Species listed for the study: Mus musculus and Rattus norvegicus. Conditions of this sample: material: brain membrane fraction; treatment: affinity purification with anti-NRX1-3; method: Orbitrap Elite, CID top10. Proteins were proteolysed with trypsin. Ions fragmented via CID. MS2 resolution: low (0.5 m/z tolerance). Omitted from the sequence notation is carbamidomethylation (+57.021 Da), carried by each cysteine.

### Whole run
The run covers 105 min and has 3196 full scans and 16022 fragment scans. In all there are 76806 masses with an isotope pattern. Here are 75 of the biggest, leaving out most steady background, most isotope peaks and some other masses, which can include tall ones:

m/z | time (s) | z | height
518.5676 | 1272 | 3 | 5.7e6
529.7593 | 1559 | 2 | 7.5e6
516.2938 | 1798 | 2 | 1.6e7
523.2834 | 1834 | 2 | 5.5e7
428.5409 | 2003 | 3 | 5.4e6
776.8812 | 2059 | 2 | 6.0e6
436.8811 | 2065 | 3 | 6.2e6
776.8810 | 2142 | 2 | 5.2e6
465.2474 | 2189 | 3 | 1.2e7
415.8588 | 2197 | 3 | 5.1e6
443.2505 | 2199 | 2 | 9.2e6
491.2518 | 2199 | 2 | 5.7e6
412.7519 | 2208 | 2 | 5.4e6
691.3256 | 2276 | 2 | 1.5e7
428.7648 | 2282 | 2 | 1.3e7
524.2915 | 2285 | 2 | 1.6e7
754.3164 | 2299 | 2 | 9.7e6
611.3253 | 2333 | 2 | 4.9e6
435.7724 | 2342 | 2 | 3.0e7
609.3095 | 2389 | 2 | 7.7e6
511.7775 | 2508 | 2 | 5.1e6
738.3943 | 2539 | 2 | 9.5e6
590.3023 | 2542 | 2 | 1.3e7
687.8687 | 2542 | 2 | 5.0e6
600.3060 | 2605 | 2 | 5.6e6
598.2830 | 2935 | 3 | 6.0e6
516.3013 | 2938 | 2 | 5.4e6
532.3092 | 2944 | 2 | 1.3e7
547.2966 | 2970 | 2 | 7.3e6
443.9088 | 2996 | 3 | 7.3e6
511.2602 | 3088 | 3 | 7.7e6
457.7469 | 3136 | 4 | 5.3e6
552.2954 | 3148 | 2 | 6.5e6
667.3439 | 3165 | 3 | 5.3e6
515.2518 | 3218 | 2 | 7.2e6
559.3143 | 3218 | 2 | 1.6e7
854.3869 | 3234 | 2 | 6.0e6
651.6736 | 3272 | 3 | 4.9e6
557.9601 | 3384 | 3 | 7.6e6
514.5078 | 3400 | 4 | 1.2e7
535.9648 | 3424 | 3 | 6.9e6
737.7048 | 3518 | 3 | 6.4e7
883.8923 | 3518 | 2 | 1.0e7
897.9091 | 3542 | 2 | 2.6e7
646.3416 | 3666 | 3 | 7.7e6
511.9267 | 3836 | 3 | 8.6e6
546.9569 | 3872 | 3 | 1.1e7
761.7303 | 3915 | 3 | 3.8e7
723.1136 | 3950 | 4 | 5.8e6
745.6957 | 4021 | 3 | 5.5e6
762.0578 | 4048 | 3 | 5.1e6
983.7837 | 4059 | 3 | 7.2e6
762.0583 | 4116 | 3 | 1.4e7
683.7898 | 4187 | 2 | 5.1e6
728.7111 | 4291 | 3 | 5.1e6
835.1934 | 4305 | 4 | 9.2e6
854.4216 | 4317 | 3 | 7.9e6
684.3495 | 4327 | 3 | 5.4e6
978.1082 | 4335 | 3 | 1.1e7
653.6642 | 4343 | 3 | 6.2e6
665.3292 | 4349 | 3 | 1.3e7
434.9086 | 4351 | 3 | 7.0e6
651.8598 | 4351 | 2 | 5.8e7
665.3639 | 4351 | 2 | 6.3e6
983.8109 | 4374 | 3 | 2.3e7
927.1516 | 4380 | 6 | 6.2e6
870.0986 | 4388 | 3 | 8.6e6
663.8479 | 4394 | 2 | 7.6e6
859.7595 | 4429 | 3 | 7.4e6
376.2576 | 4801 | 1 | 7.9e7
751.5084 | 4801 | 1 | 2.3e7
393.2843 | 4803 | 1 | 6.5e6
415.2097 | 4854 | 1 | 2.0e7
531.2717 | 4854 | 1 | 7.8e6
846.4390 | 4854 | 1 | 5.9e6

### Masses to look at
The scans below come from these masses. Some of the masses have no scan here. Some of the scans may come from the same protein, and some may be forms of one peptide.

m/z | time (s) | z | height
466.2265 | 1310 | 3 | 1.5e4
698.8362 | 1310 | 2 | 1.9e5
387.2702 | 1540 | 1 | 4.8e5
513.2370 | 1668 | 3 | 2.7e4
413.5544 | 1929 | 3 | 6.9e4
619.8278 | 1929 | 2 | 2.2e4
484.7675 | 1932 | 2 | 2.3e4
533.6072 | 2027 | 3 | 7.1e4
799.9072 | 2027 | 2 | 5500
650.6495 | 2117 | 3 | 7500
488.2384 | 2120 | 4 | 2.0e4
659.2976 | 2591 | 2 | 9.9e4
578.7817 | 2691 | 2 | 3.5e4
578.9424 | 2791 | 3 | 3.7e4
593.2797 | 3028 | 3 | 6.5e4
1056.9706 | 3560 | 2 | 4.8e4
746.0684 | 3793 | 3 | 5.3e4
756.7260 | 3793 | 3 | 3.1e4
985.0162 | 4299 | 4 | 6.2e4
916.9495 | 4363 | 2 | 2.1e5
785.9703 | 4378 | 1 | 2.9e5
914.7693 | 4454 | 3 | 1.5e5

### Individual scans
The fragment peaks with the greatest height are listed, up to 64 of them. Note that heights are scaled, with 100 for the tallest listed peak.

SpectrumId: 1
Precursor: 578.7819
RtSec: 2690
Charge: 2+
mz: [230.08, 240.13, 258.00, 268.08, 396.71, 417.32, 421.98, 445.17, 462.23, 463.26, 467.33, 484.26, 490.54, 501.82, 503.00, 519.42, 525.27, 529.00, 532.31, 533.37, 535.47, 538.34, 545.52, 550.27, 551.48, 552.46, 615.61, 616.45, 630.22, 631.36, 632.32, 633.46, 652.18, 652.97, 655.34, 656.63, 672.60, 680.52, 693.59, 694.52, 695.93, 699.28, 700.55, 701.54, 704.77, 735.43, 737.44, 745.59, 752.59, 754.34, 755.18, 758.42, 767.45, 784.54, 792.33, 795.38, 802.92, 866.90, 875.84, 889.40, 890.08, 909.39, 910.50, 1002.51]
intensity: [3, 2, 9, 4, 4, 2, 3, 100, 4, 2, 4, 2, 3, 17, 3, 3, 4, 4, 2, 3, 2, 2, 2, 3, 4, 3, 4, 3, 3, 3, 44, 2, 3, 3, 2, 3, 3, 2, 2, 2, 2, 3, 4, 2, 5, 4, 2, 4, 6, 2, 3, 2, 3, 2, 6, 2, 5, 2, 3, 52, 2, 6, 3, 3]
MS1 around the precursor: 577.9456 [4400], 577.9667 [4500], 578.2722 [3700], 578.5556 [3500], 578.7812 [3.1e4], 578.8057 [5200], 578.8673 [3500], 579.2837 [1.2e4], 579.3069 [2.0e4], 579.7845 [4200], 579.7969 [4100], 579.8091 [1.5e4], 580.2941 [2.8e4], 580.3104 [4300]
Proposed sequence: GPLPCPLCSR
Reliability: high
Annotation:
* 632.32 = y5+
* 792.33 = y6+
* 889.40 = y7+
* 445.17 = y7++
* 1002.51 = y8+
* 501.82 = y8++
* 268.08 = b3+
* 525.27 = b5+
* 735.43 = b7+
* 240.13 = a3+
* 633.46 = y5+ isotope

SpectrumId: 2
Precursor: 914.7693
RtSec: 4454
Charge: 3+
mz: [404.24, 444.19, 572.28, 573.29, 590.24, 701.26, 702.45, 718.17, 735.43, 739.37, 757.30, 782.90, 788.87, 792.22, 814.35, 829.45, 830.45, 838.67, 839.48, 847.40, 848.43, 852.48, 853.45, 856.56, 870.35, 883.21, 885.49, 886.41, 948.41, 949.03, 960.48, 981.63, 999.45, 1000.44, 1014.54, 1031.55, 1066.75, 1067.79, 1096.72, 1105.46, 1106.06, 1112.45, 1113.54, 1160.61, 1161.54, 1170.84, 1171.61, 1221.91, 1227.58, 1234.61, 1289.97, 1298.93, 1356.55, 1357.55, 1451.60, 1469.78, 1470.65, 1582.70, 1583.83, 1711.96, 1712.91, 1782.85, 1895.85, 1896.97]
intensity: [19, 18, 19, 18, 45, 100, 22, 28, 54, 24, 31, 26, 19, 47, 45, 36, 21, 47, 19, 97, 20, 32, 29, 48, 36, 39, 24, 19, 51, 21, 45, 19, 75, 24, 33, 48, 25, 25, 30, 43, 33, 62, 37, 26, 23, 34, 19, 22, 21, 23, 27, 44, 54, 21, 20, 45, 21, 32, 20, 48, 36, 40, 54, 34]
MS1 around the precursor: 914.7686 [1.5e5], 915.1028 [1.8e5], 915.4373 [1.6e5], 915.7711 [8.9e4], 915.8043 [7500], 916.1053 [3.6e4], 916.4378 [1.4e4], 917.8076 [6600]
Proposed sequence: WNTPEELELDELLEAIEQGEEKQ
Reliability: high
Annotation:
* 404.24 = y3+
* 590.24 = y5+
* 847.40 = y7+
* 960.48 = y8+
* 1031.55 = y9+
* 1160.61 = y10+
* 1221.91 = y21++
* 757.30 = b6+
* 870.35 = b7+
* 999.45 = b8+
* 1112.45 = b9+
* 1227.58 = b10+
* 1356.55 = b11+
* 1469.78 = b12+
* 735.43 = b12++
* 1582.70 = b13+
* 792.22 = b13++
* 1711.96 = b14+
* 856.56 = b14++
* 1782.85 = b15+
* 1895.85 = b16+
* 948.41 = b16++
* 1105.46 = b19++
* 1234.61 = b21++
* 1298.93 = b22++
* 572.28 = y5-H2O+
* 739.37 = b6-H2O+
* 1451.60 = b12-H2O+
* 782.90 = b13-H2O++
* 883.21 = b15-H2O++
* 1096.72 = b19-H2O++
* 1289.97 = b22-H2O++ or b22-NH3++
* 848.43 = y7+ isotope
* 1000.44 = b8+ isotope
* 1113.54 = b9+ isotope
* 1161.54 = y10+ isotope
* 1357.55 = b11+ isotope
* 1470.65 = b12+ isotope
* 1583.83 = b13+ isotope
* 1712.91 = b14+ isotope
* 1896.97 = b16+ isotope

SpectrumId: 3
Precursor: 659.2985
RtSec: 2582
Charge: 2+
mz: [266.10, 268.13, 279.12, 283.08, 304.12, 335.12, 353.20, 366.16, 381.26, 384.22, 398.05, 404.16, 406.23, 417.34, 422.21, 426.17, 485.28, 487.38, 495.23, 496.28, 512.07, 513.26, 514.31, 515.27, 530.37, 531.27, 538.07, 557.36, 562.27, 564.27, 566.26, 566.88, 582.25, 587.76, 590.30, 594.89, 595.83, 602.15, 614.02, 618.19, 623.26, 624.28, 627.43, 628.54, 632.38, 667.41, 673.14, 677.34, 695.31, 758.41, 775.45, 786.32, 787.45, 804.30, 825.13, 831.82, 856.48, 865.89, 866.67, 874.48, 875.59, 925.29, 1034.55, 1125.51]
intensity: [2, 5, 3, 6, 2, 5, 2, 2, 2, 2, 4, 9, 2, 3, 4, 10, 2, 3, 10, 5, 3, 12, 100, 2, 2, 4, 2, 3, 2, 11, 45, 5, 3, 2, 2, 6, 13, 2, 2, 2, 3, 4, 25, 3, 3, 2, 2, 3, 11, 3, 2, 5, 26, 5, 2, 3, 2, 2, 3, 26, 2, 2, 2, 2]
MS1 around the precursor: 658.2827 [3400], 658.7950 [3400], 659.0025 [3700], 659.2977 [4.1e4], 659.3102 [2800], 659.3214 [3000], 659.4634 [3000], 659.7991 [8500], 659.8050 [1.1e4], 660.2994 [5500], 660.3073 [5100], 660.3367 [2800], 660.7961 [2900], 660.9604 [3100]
Proposed sequence: EGPCSCLPLER
Reliability: high
Annotation:
* 304.12 = y2+
* 417.34 = y3+
* 514.31 = y4+
* 627.43 = y5+
* 787.45 = y6+
* 874.48 = y7+
* 1034.55 = y8+
* 566.26 = y9++
* 594.89 = y10++
* 531.27 = b5+
* 804.30 = b7+
* 856.48 = y7-H2O+
* 266.10 = b3-H2O+
* 426.17 = b4-H2O+
* 513.26 = b5-H2O+
* 673.14 = b6-H2O+
* 786.32 = b7-H2O+
* 1125.51 = b10-H2O+
* 515.27 = y4+ isotope
* 628.54 = y5+ isotope
* 875.59 = y7+ isotope

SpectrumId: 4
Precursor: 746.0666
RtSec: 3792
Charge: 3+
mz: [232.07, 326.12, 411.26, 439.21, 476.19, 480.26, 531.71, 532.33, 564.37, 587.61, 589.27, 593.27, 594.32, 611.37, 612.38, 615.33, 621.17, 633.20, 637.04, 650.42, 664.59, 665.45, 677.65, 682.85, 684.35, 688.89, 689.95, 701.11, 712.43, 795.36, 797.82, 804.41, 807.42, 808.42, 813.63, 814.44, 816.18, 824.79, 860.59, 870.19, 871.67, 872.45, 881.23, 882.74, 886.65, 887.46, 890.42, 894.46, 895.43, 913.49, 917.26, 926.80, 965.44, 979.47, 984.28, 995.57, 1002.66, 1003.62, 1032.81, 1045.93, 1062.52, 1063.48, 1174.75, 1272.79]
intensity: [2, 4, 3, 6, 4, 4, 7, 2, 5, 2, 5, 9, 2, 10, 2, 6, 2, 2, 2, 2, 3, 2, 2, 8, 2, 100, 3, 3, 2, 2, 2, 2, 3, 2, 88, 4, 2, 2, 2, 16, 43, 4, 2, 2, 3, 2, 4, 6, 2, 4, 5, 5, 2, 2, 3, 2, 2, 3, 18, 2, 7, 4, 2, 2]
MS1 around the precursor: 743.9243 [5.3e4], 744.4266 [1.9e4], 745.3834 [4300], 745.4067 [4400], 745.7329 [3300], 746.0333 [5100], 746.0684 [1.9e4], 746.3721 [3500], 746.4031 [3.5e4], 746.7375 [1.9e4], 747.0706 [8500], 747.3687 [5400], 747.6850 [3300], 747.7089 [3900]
Proposed sequence: TAPDLLPQKPLPASAFIEDGR
Reliability: high
Annotation:
* 232.07 = y2+
* 476.19 = y4+
* 589.27 = y5+
* 807.42 = y7+
* 894.46 = y8+
* 965.44 = y9+
* 1062.52 = y10+
* 1272.79 = y12+
* 701.11 = y13++
* 813.63 = y15++
* 870.19 = y16++
* 984.28 = y18++
* 1032.81 = y19++
* 688.89 = y19+++
* 611.37 = b6+
* 1174.75 = b11+
* 881.23 = b17++
* 480.26 = b5-H2O+
* 593.27 = b6-H2O+
* 594.32 = b6-H2O+ isotope
* 612.38 = b6+ isotope
* 895.43 = y8+ isotope
* 1063.48 = y10+ isotope

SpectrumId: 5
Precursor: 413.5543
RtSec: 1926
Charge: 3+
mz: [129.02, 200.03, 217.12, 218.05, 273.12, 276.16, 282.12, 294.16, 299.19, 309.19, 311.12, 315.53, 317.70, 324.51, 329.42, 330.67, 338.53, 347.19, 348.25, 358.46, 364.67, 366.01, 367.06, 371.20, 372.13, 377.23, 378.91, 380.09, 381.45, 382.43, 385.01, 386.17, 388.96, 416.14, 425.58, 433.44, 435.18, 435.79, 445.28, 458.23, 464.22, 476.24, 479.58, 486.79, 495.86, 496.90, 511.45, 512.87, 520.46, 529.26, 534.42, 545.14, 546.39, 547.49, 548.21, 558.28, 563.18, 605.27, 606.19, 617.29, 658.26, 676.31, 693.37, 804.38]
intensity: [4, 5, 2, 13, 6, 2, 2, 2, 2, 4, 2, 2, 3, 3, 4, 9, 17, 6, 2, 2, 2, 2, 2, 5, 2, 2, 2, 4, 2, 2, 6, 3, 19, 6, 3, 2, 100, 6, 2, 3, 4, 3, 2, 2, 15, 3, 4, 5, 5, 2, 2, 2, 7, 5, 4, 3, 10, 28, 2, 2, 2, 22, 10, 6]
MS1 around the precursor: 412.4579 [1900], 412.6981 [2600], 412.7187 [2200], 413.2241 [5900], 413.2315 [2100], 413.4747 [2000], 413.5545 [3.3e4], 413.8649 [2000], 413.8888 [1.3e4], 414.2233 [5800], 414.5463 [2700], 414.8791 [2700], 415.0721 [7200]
Proposed sequence: KFISEAQPYR
Reliability: high
Annotation:
* 435.18 = y3+
* 218.05 = y3++
* 563.18 = y4+
* 317.70 = y5++
* 276.16 = b2+
* 476.24 = b4+
* 605.27 = b5+
* 676.31 = b6+
* 338.53 = b6++
* 804.38 = b7+
* 371.20 = b3-H2O+
* 458.23 = b4-H2O+
* 658.26 = b6-H2O+
* 606.19 = b5+ isotope

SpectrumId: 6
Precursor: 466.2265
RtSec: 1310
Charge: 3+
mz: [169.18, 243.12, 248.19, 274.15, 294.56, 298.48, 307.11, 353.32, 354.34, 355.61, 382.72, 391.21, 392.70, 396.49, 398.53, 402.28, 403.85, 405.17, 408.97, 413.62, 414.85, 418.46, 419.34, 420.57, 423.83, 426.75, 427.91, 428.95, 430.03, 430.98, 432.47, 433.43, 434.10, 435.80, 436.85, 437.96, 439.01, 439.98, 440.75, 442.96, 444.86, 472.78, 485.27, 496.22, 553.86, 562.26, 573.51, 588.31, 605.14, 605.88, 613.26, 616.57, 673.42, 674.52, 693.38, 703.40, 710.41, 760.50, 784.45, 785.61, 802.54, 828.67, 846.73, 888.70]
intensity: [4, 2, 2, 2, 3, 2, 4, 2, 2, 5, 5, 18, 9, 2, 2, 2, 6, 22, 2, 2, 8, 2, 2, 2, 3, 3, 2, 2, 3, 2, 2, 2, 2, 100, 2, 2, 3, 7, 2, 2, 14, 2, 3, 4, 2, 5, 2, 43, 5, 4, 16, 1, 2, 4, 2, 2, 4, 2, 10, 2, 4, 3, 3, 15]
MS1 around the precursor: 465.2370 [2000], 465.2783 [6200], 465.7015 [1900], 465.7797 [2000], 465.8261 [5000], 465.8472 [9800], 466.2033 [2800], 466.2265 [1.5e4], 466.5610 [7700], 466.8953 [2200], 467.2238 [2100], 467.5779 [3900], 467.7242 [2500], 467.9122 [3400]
Proposed sequence: TGDPNQPVPQDTK
Reliability: high
Annotation:
* 248.19 = y2+
* 588.31 = y5+
* 784.45 = y7+
* 392.70 = y7++
* 562.26 = y10++
* 274.15 = b3+
* 485.27 = b5+
* 613.26 = b6+
* 307.11 = b6++
* 710.41 = b7+
* 405.17 = b8++
* 444.86 = b9-H2O++
* 785.61 = y7+ isotope

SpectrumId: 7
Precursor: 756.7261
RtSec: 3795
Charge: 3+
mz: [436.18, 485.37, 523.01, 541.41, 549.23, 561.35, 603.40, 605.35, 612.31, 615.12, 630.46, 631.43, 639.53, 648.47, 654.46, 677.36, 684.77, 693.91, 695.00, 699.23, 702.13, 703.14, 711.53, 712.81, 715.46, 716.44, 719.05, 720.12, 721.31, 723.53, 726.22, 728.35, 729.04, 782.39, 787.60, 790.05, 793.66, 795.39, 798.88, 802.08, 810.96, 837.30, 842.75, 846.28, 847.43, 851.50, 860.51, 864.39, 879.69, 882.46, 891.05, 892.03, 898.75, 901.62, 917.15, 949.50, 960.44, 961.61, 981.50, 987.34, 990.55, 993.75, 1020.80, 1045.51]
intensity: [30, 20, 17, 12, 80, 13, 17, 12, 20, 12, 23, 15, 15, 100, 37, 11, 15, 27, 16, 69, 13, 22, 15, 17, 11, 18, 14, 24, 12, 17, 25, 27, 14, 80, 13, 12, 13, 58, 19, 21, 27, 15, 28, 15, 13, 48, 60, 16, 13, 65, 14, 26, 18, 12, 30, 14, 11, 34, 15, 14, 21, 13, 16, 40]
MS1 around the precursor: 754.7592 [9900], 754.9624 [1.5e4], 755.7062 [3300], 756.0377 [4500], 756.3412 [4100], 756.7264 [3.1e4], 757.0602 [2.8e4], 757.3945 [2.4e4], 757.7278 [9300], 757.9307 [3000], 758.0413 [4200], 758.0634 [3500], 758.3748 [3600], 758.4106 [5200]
Proposed sequence: KLIADLQPNTEYSFVLM(+15.99)NR
Reliability: high
Annotation:
* 436.18 = y3+
* 549.23 = y4+
* 648.47 = y5+
* 795.39 = y6+
* 882.46 = y7+
* 1045.51 = y8+
* 541.41 = b5+
* 654.46 = b6+
* 782.39 = b7+
* 612.31 = b11++
* 693.91 = b12++
* 810.96 = b14++
* 860.51 = b15++
* 917.15 = b16++
* 990.55 = b17++
* 851.50 = b15-H2O++ or a8+
* 864.39 = y14++ or y7-H2O+

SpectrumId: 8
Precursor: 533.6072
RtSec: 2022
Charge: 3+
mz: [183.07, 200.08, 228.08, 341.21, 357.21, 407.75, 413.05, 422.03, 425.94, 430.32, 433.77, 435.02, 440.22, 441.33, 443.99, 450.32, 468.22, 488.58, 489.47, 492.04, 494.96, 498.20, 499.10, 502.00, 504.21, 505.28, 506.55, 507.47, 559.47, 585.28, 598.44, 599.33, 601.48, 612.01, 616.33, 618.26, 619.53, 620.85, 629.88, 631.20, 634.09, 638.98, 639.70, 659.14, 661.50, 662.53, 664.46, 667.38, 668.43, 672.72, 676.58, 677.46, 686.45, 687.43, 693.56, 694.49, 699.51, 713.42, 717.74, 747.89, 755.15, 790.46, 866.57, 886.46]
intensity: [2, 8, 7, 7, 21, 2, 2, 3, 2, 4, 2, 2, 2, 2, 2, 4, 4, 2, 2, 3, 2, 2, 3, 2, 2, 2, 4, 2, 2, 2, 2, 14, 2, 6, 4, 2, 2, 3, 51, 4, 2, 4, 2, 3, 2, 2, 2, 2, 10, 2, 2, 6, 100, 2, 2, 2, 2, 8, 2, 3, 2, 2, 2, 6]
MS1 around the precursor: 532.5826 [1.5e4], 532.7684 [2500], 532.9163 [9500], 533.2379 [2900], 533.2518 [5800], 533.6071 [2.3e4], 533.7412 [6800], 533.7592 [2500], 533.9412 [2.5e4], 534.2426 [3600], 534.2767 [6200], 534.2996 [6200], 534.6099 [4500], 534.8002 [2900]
Proposed sequence: NLLGDKGSTPGETGPR
Reliability: high
Annotation:
* 430.32 = y4+
* 616.33 = y6+
* 713.42 = y7+
* 629.88 = y13++
* 686.45 = y14++
* 228.08 = b2+
* 341.21 = b3+
* 886.46 = b9+
* 585.28 = b12++
* 664.46 = b14++
* 599.33 = y6-NH3+
* 200.08 = a2+
* 357.21 = y7++ or y11-H2O+++

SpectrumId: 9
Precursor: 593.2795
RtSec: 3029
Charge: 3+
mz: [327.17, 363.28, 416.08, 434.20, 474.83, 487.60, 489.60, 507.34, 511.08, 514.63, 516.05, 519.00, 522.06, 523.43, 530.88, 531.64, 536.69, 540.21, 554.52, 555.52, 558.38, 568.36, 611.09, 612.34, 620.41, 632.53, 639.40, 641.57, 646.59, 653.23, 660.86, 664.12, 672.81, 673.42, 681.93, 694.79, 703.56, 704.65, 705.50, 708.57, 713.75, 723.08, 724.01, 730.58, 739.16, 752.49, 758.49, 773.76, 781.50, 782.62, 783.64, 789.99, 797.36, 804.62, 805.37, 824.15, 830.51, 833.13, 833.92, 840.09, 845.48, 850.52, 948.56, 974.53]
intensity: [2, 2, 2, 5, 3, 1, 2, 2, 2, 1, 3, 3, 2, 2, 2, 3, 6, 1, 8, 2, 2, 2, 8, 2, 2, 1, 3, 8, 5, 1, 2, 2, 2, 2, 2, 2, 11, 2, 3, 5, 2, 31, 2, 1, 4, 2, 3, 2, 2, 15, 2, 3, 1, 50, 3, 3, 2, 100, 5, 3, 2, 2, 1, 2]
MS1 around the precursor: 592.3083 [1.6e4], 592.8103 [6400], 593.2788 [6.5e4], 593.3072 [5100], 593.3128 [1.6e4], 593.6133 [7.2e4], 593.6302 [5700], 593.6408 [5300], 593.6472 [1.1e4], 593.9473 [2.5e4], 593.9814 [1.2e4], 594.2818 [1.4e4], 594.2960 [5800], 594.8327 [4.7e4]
Proposed sequence: AAGTDGPFQEVDGVASTR
Reliability: high
Annotation:
* 434.20 = y4+
* 705.50 = y7+
* 804.62 = y8+
* 531.64 = y10++
* 789.99 = y15++
* 845.48 = b9+
* 708.57 = b15++

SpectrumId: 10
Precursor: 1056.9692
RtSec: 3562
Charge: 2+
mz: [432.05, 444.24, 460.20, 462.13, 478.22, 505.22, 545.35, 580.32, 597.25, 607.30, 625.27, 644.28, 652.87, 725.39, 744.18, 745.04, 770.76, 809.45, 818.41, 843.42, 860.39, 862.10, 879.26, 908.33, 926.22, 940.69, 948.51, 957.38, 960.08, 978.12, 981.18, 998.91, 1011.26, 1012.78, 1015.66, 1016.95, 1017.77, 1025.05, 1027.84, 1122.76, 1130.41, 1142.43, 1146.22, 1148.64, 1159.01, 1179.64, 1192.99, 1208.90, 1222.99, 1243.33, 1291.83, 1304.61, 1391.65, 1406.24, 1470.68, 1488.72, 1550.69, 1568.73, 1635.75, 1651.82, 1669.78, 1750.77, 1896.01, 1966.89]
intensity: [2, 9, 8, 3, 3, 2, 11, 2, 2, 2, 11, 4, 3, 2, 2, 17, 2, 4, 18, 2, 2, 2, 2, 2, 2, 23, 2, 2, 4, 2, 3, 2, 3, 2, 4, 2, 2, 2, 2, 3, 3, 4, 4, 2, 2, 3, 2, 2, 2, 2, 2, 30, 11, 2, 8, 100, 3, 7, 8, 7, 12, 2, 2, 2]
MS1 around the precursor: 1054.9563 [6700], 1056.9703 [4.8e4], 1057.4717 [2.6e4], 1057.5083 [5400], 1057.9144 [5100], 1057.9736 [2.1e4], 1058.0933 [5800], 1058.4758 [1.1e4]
Proposed sequence: unknown

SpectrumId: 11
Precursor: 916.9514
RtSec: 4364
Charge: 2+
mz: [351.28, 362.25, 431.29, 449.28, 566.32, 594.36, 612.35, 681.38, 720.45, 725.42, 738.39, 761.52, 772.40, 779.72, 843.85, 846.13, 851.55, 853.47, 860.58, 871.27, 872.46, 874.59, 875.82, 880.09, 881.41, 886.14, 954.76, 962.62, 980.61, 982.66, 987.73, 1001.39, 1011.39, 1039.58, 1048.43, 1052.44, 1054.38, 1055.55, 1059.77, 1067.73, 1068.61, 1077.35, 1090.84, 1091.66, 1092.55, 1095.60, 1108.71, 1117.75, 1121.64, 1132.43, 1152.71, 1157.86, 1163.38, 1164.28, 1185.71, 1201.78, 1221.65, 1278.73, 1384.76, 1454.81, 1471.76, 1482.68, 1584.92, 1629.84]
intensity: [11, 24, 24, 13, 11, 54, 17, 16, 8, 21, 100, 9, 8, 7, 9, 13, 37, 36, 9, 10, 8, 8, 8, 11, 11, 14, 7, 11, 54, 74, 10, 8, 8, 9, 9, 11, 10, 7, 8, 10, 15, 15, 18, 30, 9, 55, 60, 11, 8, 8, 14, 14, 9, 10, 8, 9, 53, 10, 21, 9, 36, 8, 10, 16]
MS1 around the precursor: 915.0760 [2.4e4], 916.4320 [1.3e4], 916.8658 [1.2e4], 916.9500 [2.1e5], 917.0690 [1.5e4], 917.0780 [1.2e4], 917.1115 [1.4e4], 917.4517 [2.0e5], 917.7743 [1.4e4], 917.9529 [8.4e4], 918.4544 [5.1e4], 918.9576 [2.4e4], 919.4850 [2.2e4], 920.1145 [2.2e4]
Proposed sequence: (-17.03)-QHLSYLQEIGSGWFGK
Reliability: high
Annotation:
* 351.28 = y3+
* 594.36 = y5+
* 681.38 = y6+
* 738.39 = y7+
* 851.55 = y8+
* 980.61 = y9+
* 1108.71 = y10+
* 1221.65 = y11+
* 1384.76 = y12+
* 1471.76 = y13+
* 1584.92 = y14+
* 362.25 = b3+
* 449.28 = b4+
* 612.35 = b5+
* 725.42 = b6+
* 853.47 = b7+
* 982.66 = b8+
* 1095.60 = b9+
* 1152.71 = b10+
* 1482.68 = b13+
* 1629.84 = b14+
* 720.45 = y7-H2O+
* 962.62 = y9-H2O+
* 431.29 = b4-H2O+
* 1278.73 = b12-H2O+
* 1454.81 = y13-NH3+ or a13+

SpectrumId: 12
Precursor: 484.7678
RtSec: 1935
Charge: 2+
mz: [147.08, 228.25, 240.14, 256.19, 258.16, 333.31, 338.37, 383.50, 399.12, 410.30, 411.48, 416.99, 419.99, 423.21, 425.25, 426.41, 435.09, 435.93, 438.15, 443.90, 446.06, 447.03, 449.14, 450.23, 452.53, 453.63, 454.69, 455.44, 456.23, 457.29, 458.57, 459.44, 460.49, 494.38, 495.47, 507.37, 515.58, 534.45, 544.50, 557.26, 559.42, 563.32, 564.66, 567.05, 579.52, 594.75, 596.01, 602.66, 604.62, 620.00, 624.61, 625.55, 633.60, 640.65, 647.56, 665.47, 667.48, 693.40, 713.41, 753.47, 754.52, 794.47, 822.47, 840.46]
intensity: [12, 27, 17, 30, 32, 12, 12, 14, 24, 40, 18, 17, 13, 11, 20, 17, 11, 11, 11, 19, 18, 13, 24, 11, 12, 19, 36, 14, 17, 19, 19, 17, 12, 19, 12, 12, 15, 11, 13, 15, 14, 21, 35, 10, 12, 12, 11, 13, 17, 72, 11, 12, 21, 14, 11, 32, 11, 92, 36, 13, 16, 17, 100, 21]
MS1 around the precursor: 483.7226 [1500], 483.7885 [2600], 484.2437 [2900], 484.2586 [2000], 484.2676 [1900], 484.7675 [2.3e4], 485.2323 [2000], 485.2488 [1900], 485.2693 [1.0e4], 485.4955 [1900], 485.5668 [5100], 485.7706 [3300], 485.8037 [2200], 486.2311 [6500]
Proposed sequence: RVPGPWEK
Reliability: fairly high
Annotation:
* 147.08 = y1+
* 559.42 = y4+
* 713.41 = y6+
* 256.19 = b2+
* 410.30 = b4+
* 507.37 = b5+
* 693.40 = b6+
* 822.47 = b7+
* 258.16 = y2-H2O+
* 228.25 = a2+
* 794.47 = y7-H2O+ or a7+

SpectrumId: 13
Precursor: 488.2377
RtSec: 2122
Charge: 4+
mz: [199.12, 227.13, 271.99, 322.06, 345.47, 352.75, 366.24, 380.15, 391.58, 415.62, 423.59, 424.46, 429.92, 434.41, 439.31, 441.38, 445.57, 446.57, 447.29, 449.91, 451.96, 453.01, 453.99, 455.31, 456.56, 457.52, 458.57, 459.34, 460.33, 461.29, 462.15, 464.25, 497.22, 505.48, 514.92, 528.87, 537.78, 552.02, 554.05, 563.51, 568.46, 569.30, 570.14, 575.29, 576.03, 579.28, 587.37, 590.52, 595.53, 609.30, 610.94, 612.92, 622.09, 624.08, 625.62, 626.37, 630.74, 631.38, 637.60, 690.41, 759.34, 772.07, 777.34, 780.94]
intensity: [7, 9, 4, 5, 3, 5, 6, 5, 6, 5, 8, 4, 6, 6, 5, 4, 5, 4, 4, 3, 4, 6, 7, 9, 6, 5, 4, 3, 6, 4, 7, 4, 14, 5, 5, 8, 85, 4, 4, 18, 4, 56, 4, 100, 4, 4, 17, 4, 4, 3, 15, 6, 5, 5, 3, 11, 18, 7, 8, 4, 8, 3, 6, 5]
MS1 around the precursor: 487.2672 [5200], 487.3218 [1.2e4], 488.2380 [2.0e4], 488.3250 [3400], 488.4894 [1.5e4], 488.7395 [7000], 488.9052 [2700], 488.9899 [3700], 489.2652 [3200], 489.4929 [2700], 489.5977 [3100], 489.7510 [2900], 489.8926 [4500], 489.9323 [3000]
Proposed sequence: ILYN(+0.98)GQSVEVDGHSM(+15.99)RK
Reliability: fairly high
Other possibilities: ILYNGQ(+0.98)SVEVDGHSM(+15.99)RK, very low
Annotation (top candidate):
* 423.59 = y7++
* 537.78 = y9++
* 587.37 = y10++
* 630.74 = y11++
* 575.29 = y15+++
* 227.13 = b2+
* 690.41 = b6+
* 777.34 = b7+
* 759.34 = b7-H2O+
* 199.12 = a2+

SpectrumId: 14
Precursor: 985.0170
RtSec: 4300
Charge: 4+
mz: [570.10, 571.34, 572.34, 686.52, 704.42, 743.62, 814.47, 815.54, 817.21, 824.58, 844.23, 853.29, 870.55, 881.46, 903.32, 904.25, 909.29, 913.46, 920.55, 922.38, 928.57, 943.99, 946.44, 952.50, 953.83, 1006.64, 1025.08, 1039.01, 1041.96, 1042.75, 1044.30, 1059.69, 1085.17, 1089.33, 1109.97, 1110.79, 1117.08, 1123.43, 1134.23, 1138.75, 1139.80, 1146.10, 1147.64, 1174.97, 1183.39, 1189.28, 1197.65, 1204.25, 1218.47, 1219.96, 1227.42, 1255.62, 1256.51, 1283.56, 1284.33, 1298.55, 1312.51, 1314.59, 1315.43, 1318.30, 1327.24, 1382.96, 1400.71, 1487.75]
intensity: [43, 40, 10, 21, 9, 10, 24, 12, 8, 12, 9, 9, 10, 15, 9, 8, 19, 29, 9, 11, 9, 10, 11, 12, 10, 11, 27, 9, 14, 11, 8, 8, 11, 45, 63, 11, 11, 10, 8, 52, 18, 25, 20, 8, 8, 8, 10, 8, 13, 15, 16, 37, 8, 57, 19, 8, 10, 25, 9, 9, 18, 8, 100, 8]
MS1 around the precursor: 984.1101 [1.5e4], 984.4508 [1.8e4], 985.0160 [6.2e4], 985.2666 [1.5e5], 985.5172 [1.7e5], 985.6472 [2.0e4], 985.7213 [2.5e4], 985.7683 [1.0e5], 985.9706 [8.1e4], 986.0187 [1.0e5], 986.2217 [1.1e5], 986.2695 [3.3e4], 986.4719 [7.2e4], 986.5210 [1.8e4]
Proposed sequence: TAPDLLPQKPLPASAFIEDGRFSLSM(+15.99)PQVQDPSLVR
Reliability: fairly high
Annotation:
* 686.52 = y6+
* 814.47 = y7+
* 913.46 = y8+
* 1138.75 = y10+
* 570.10 = y10++
* 743.62 = y13++
* 1089.33 = y19++
* 1298.55 = y23++
* 1487.75 = y27++
* 1147.64 = y31+++
* 824.58 = b16++
* 1183.39 = b22++
* 1283.56 = b24++
* 1400.71 = b26++
* 1109.97 = b21++ or y30+++
* 815.54 = y7+ isotope
* 1139.80 = y10+ isotope

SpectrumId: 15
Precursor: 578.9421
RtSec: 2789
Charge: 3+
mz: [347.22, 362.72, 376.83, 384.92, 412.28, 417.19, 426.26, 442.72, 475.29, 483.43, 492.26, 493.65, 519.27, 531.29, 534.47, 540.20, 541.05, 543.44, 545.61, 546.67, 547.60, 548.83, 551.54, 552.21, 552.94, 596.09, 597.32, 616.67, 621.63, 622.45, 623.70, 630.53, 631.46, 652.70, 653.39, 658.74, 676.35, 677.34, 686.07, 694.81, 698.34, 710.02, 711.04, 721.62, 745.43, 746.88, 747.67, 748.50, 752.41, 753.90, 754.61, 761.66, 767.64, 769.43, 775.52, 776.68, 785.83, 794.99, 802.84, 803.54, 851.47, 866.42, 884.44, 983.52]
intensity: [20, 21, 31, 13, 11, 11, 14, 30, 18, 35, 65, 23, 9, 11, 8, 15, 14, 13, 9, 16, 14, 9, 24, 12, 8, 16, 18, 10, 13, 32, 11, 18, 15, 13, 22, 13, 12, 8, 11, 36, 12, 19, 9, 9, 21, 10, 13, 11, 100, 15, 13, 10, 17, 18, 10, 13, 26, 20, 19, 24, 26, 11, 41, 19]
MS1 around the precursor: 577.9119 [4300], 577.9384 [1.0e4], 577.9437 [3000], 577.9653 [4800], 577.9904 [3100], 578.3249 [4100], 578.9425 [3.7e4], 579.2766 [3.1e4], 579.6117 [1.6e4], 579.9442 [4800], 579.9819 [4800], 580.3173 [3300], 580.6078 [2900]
Proposed sequence: M(+15.99)RYEGVVDM(+15.99)FQTVK
Reliability: high
Annotation:
* 347.22 = y3+
* 475.29 = y4+
* 622.45 = y5+
* 769.43 = y6+
* 884.44 = y7+
* 442.72 = y7++
* 983.52 = y8+
* 492.26 = y8++
* 653.39 = b5+
* 752.41 = b6+
* 376.83 = b6++
* 851.47 = b7+
* 426.26 = b7++
* 694.81 = b11++
* 745.43 = b12++
* 483.43 = y8-H2O++ or b8++

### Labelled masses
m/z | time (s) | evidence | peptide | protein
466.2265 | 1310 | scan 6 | TGDPNQPVPQDTK | Nlgn2 (or a close relative)
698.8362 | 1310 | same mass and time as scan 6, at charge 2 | TGDPNQPVPQDTK | Nlgn2 (or a close relative)
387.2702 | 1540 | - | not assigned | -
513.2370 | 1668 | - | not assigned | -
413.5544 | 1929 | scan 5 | KFISEAQPYR | Lmtk3
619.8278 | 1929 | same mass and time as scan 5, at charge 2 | KFISEAQPYR | Lmtk3
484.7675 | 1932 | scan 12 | RVPGPWEK | Lmtk3
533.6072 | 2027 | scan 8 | NLLGDKGSTPGETGPR | Lmtk3
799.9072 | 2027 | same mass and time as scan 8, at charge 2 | NLLGDKGSTPGETGPR | Lmtk3
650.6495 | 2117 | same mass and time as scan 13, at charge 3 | ILYN(+0.98)GQSVEVDGHSM(+15.99)RK (site uncertain) | Ptprf
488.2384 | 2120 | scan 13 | ILYN(+0.98)GQSVEVDGHSM(+15.99)RK (site uncertain) | Ptprf
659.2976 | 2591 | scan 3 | EGPCSCLPLER | Lmtk3
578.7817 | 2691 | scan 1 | GPLPCPLCSR | Lmtk3
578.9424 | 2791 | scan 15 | M(+15.99)RYEGVVDM(+15.99)FQTVK | Ptprf
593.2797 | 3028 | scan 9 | AAGTDGPFQEVDGVASTR | Ptprf
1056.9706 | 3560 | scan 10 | not assigned | -
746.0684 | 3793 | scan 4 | TAPDLLPQKPLPASAFIEDGR | Ptprf
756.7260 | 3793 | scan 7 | KLIADLQPNTEYSFVLM(+15.99)NR | Ptprf
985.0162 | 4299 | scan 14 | TAPDLLPQKPLPASAFIEDGRFSLSM(+15.99)PQVQDPSLVR | Ptprf
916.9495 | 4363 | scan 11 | (-17.03)-QHLSYLQEIGSGWFGK | Lmtk3
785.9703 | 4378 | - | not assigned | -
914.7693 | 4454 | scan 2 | WNTPEELELDELLEAIEQGEEKQ | Ptprf

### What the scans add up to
- Scans 1, 3, 5, 8, 11 and 12: 6 peptides of Serine/threonine-protein kinase LMTK3 (Lmtk3, Q5XJV6). These scans cover residues 131-146, 177-186, 662-682, 870-885 and 1006-1013 of its 1424 residues.
- Scans 2, 4, 7, 9, 13, 14 and 15: 7 peptides of Receptor-type tyrosine-protein phosphatase F (Ptprf, A2A8L5). These scans cover residues 356-373, 1037-1071, 1086-1121, 1142-1164 and 1850-1863 of its 1898 residues.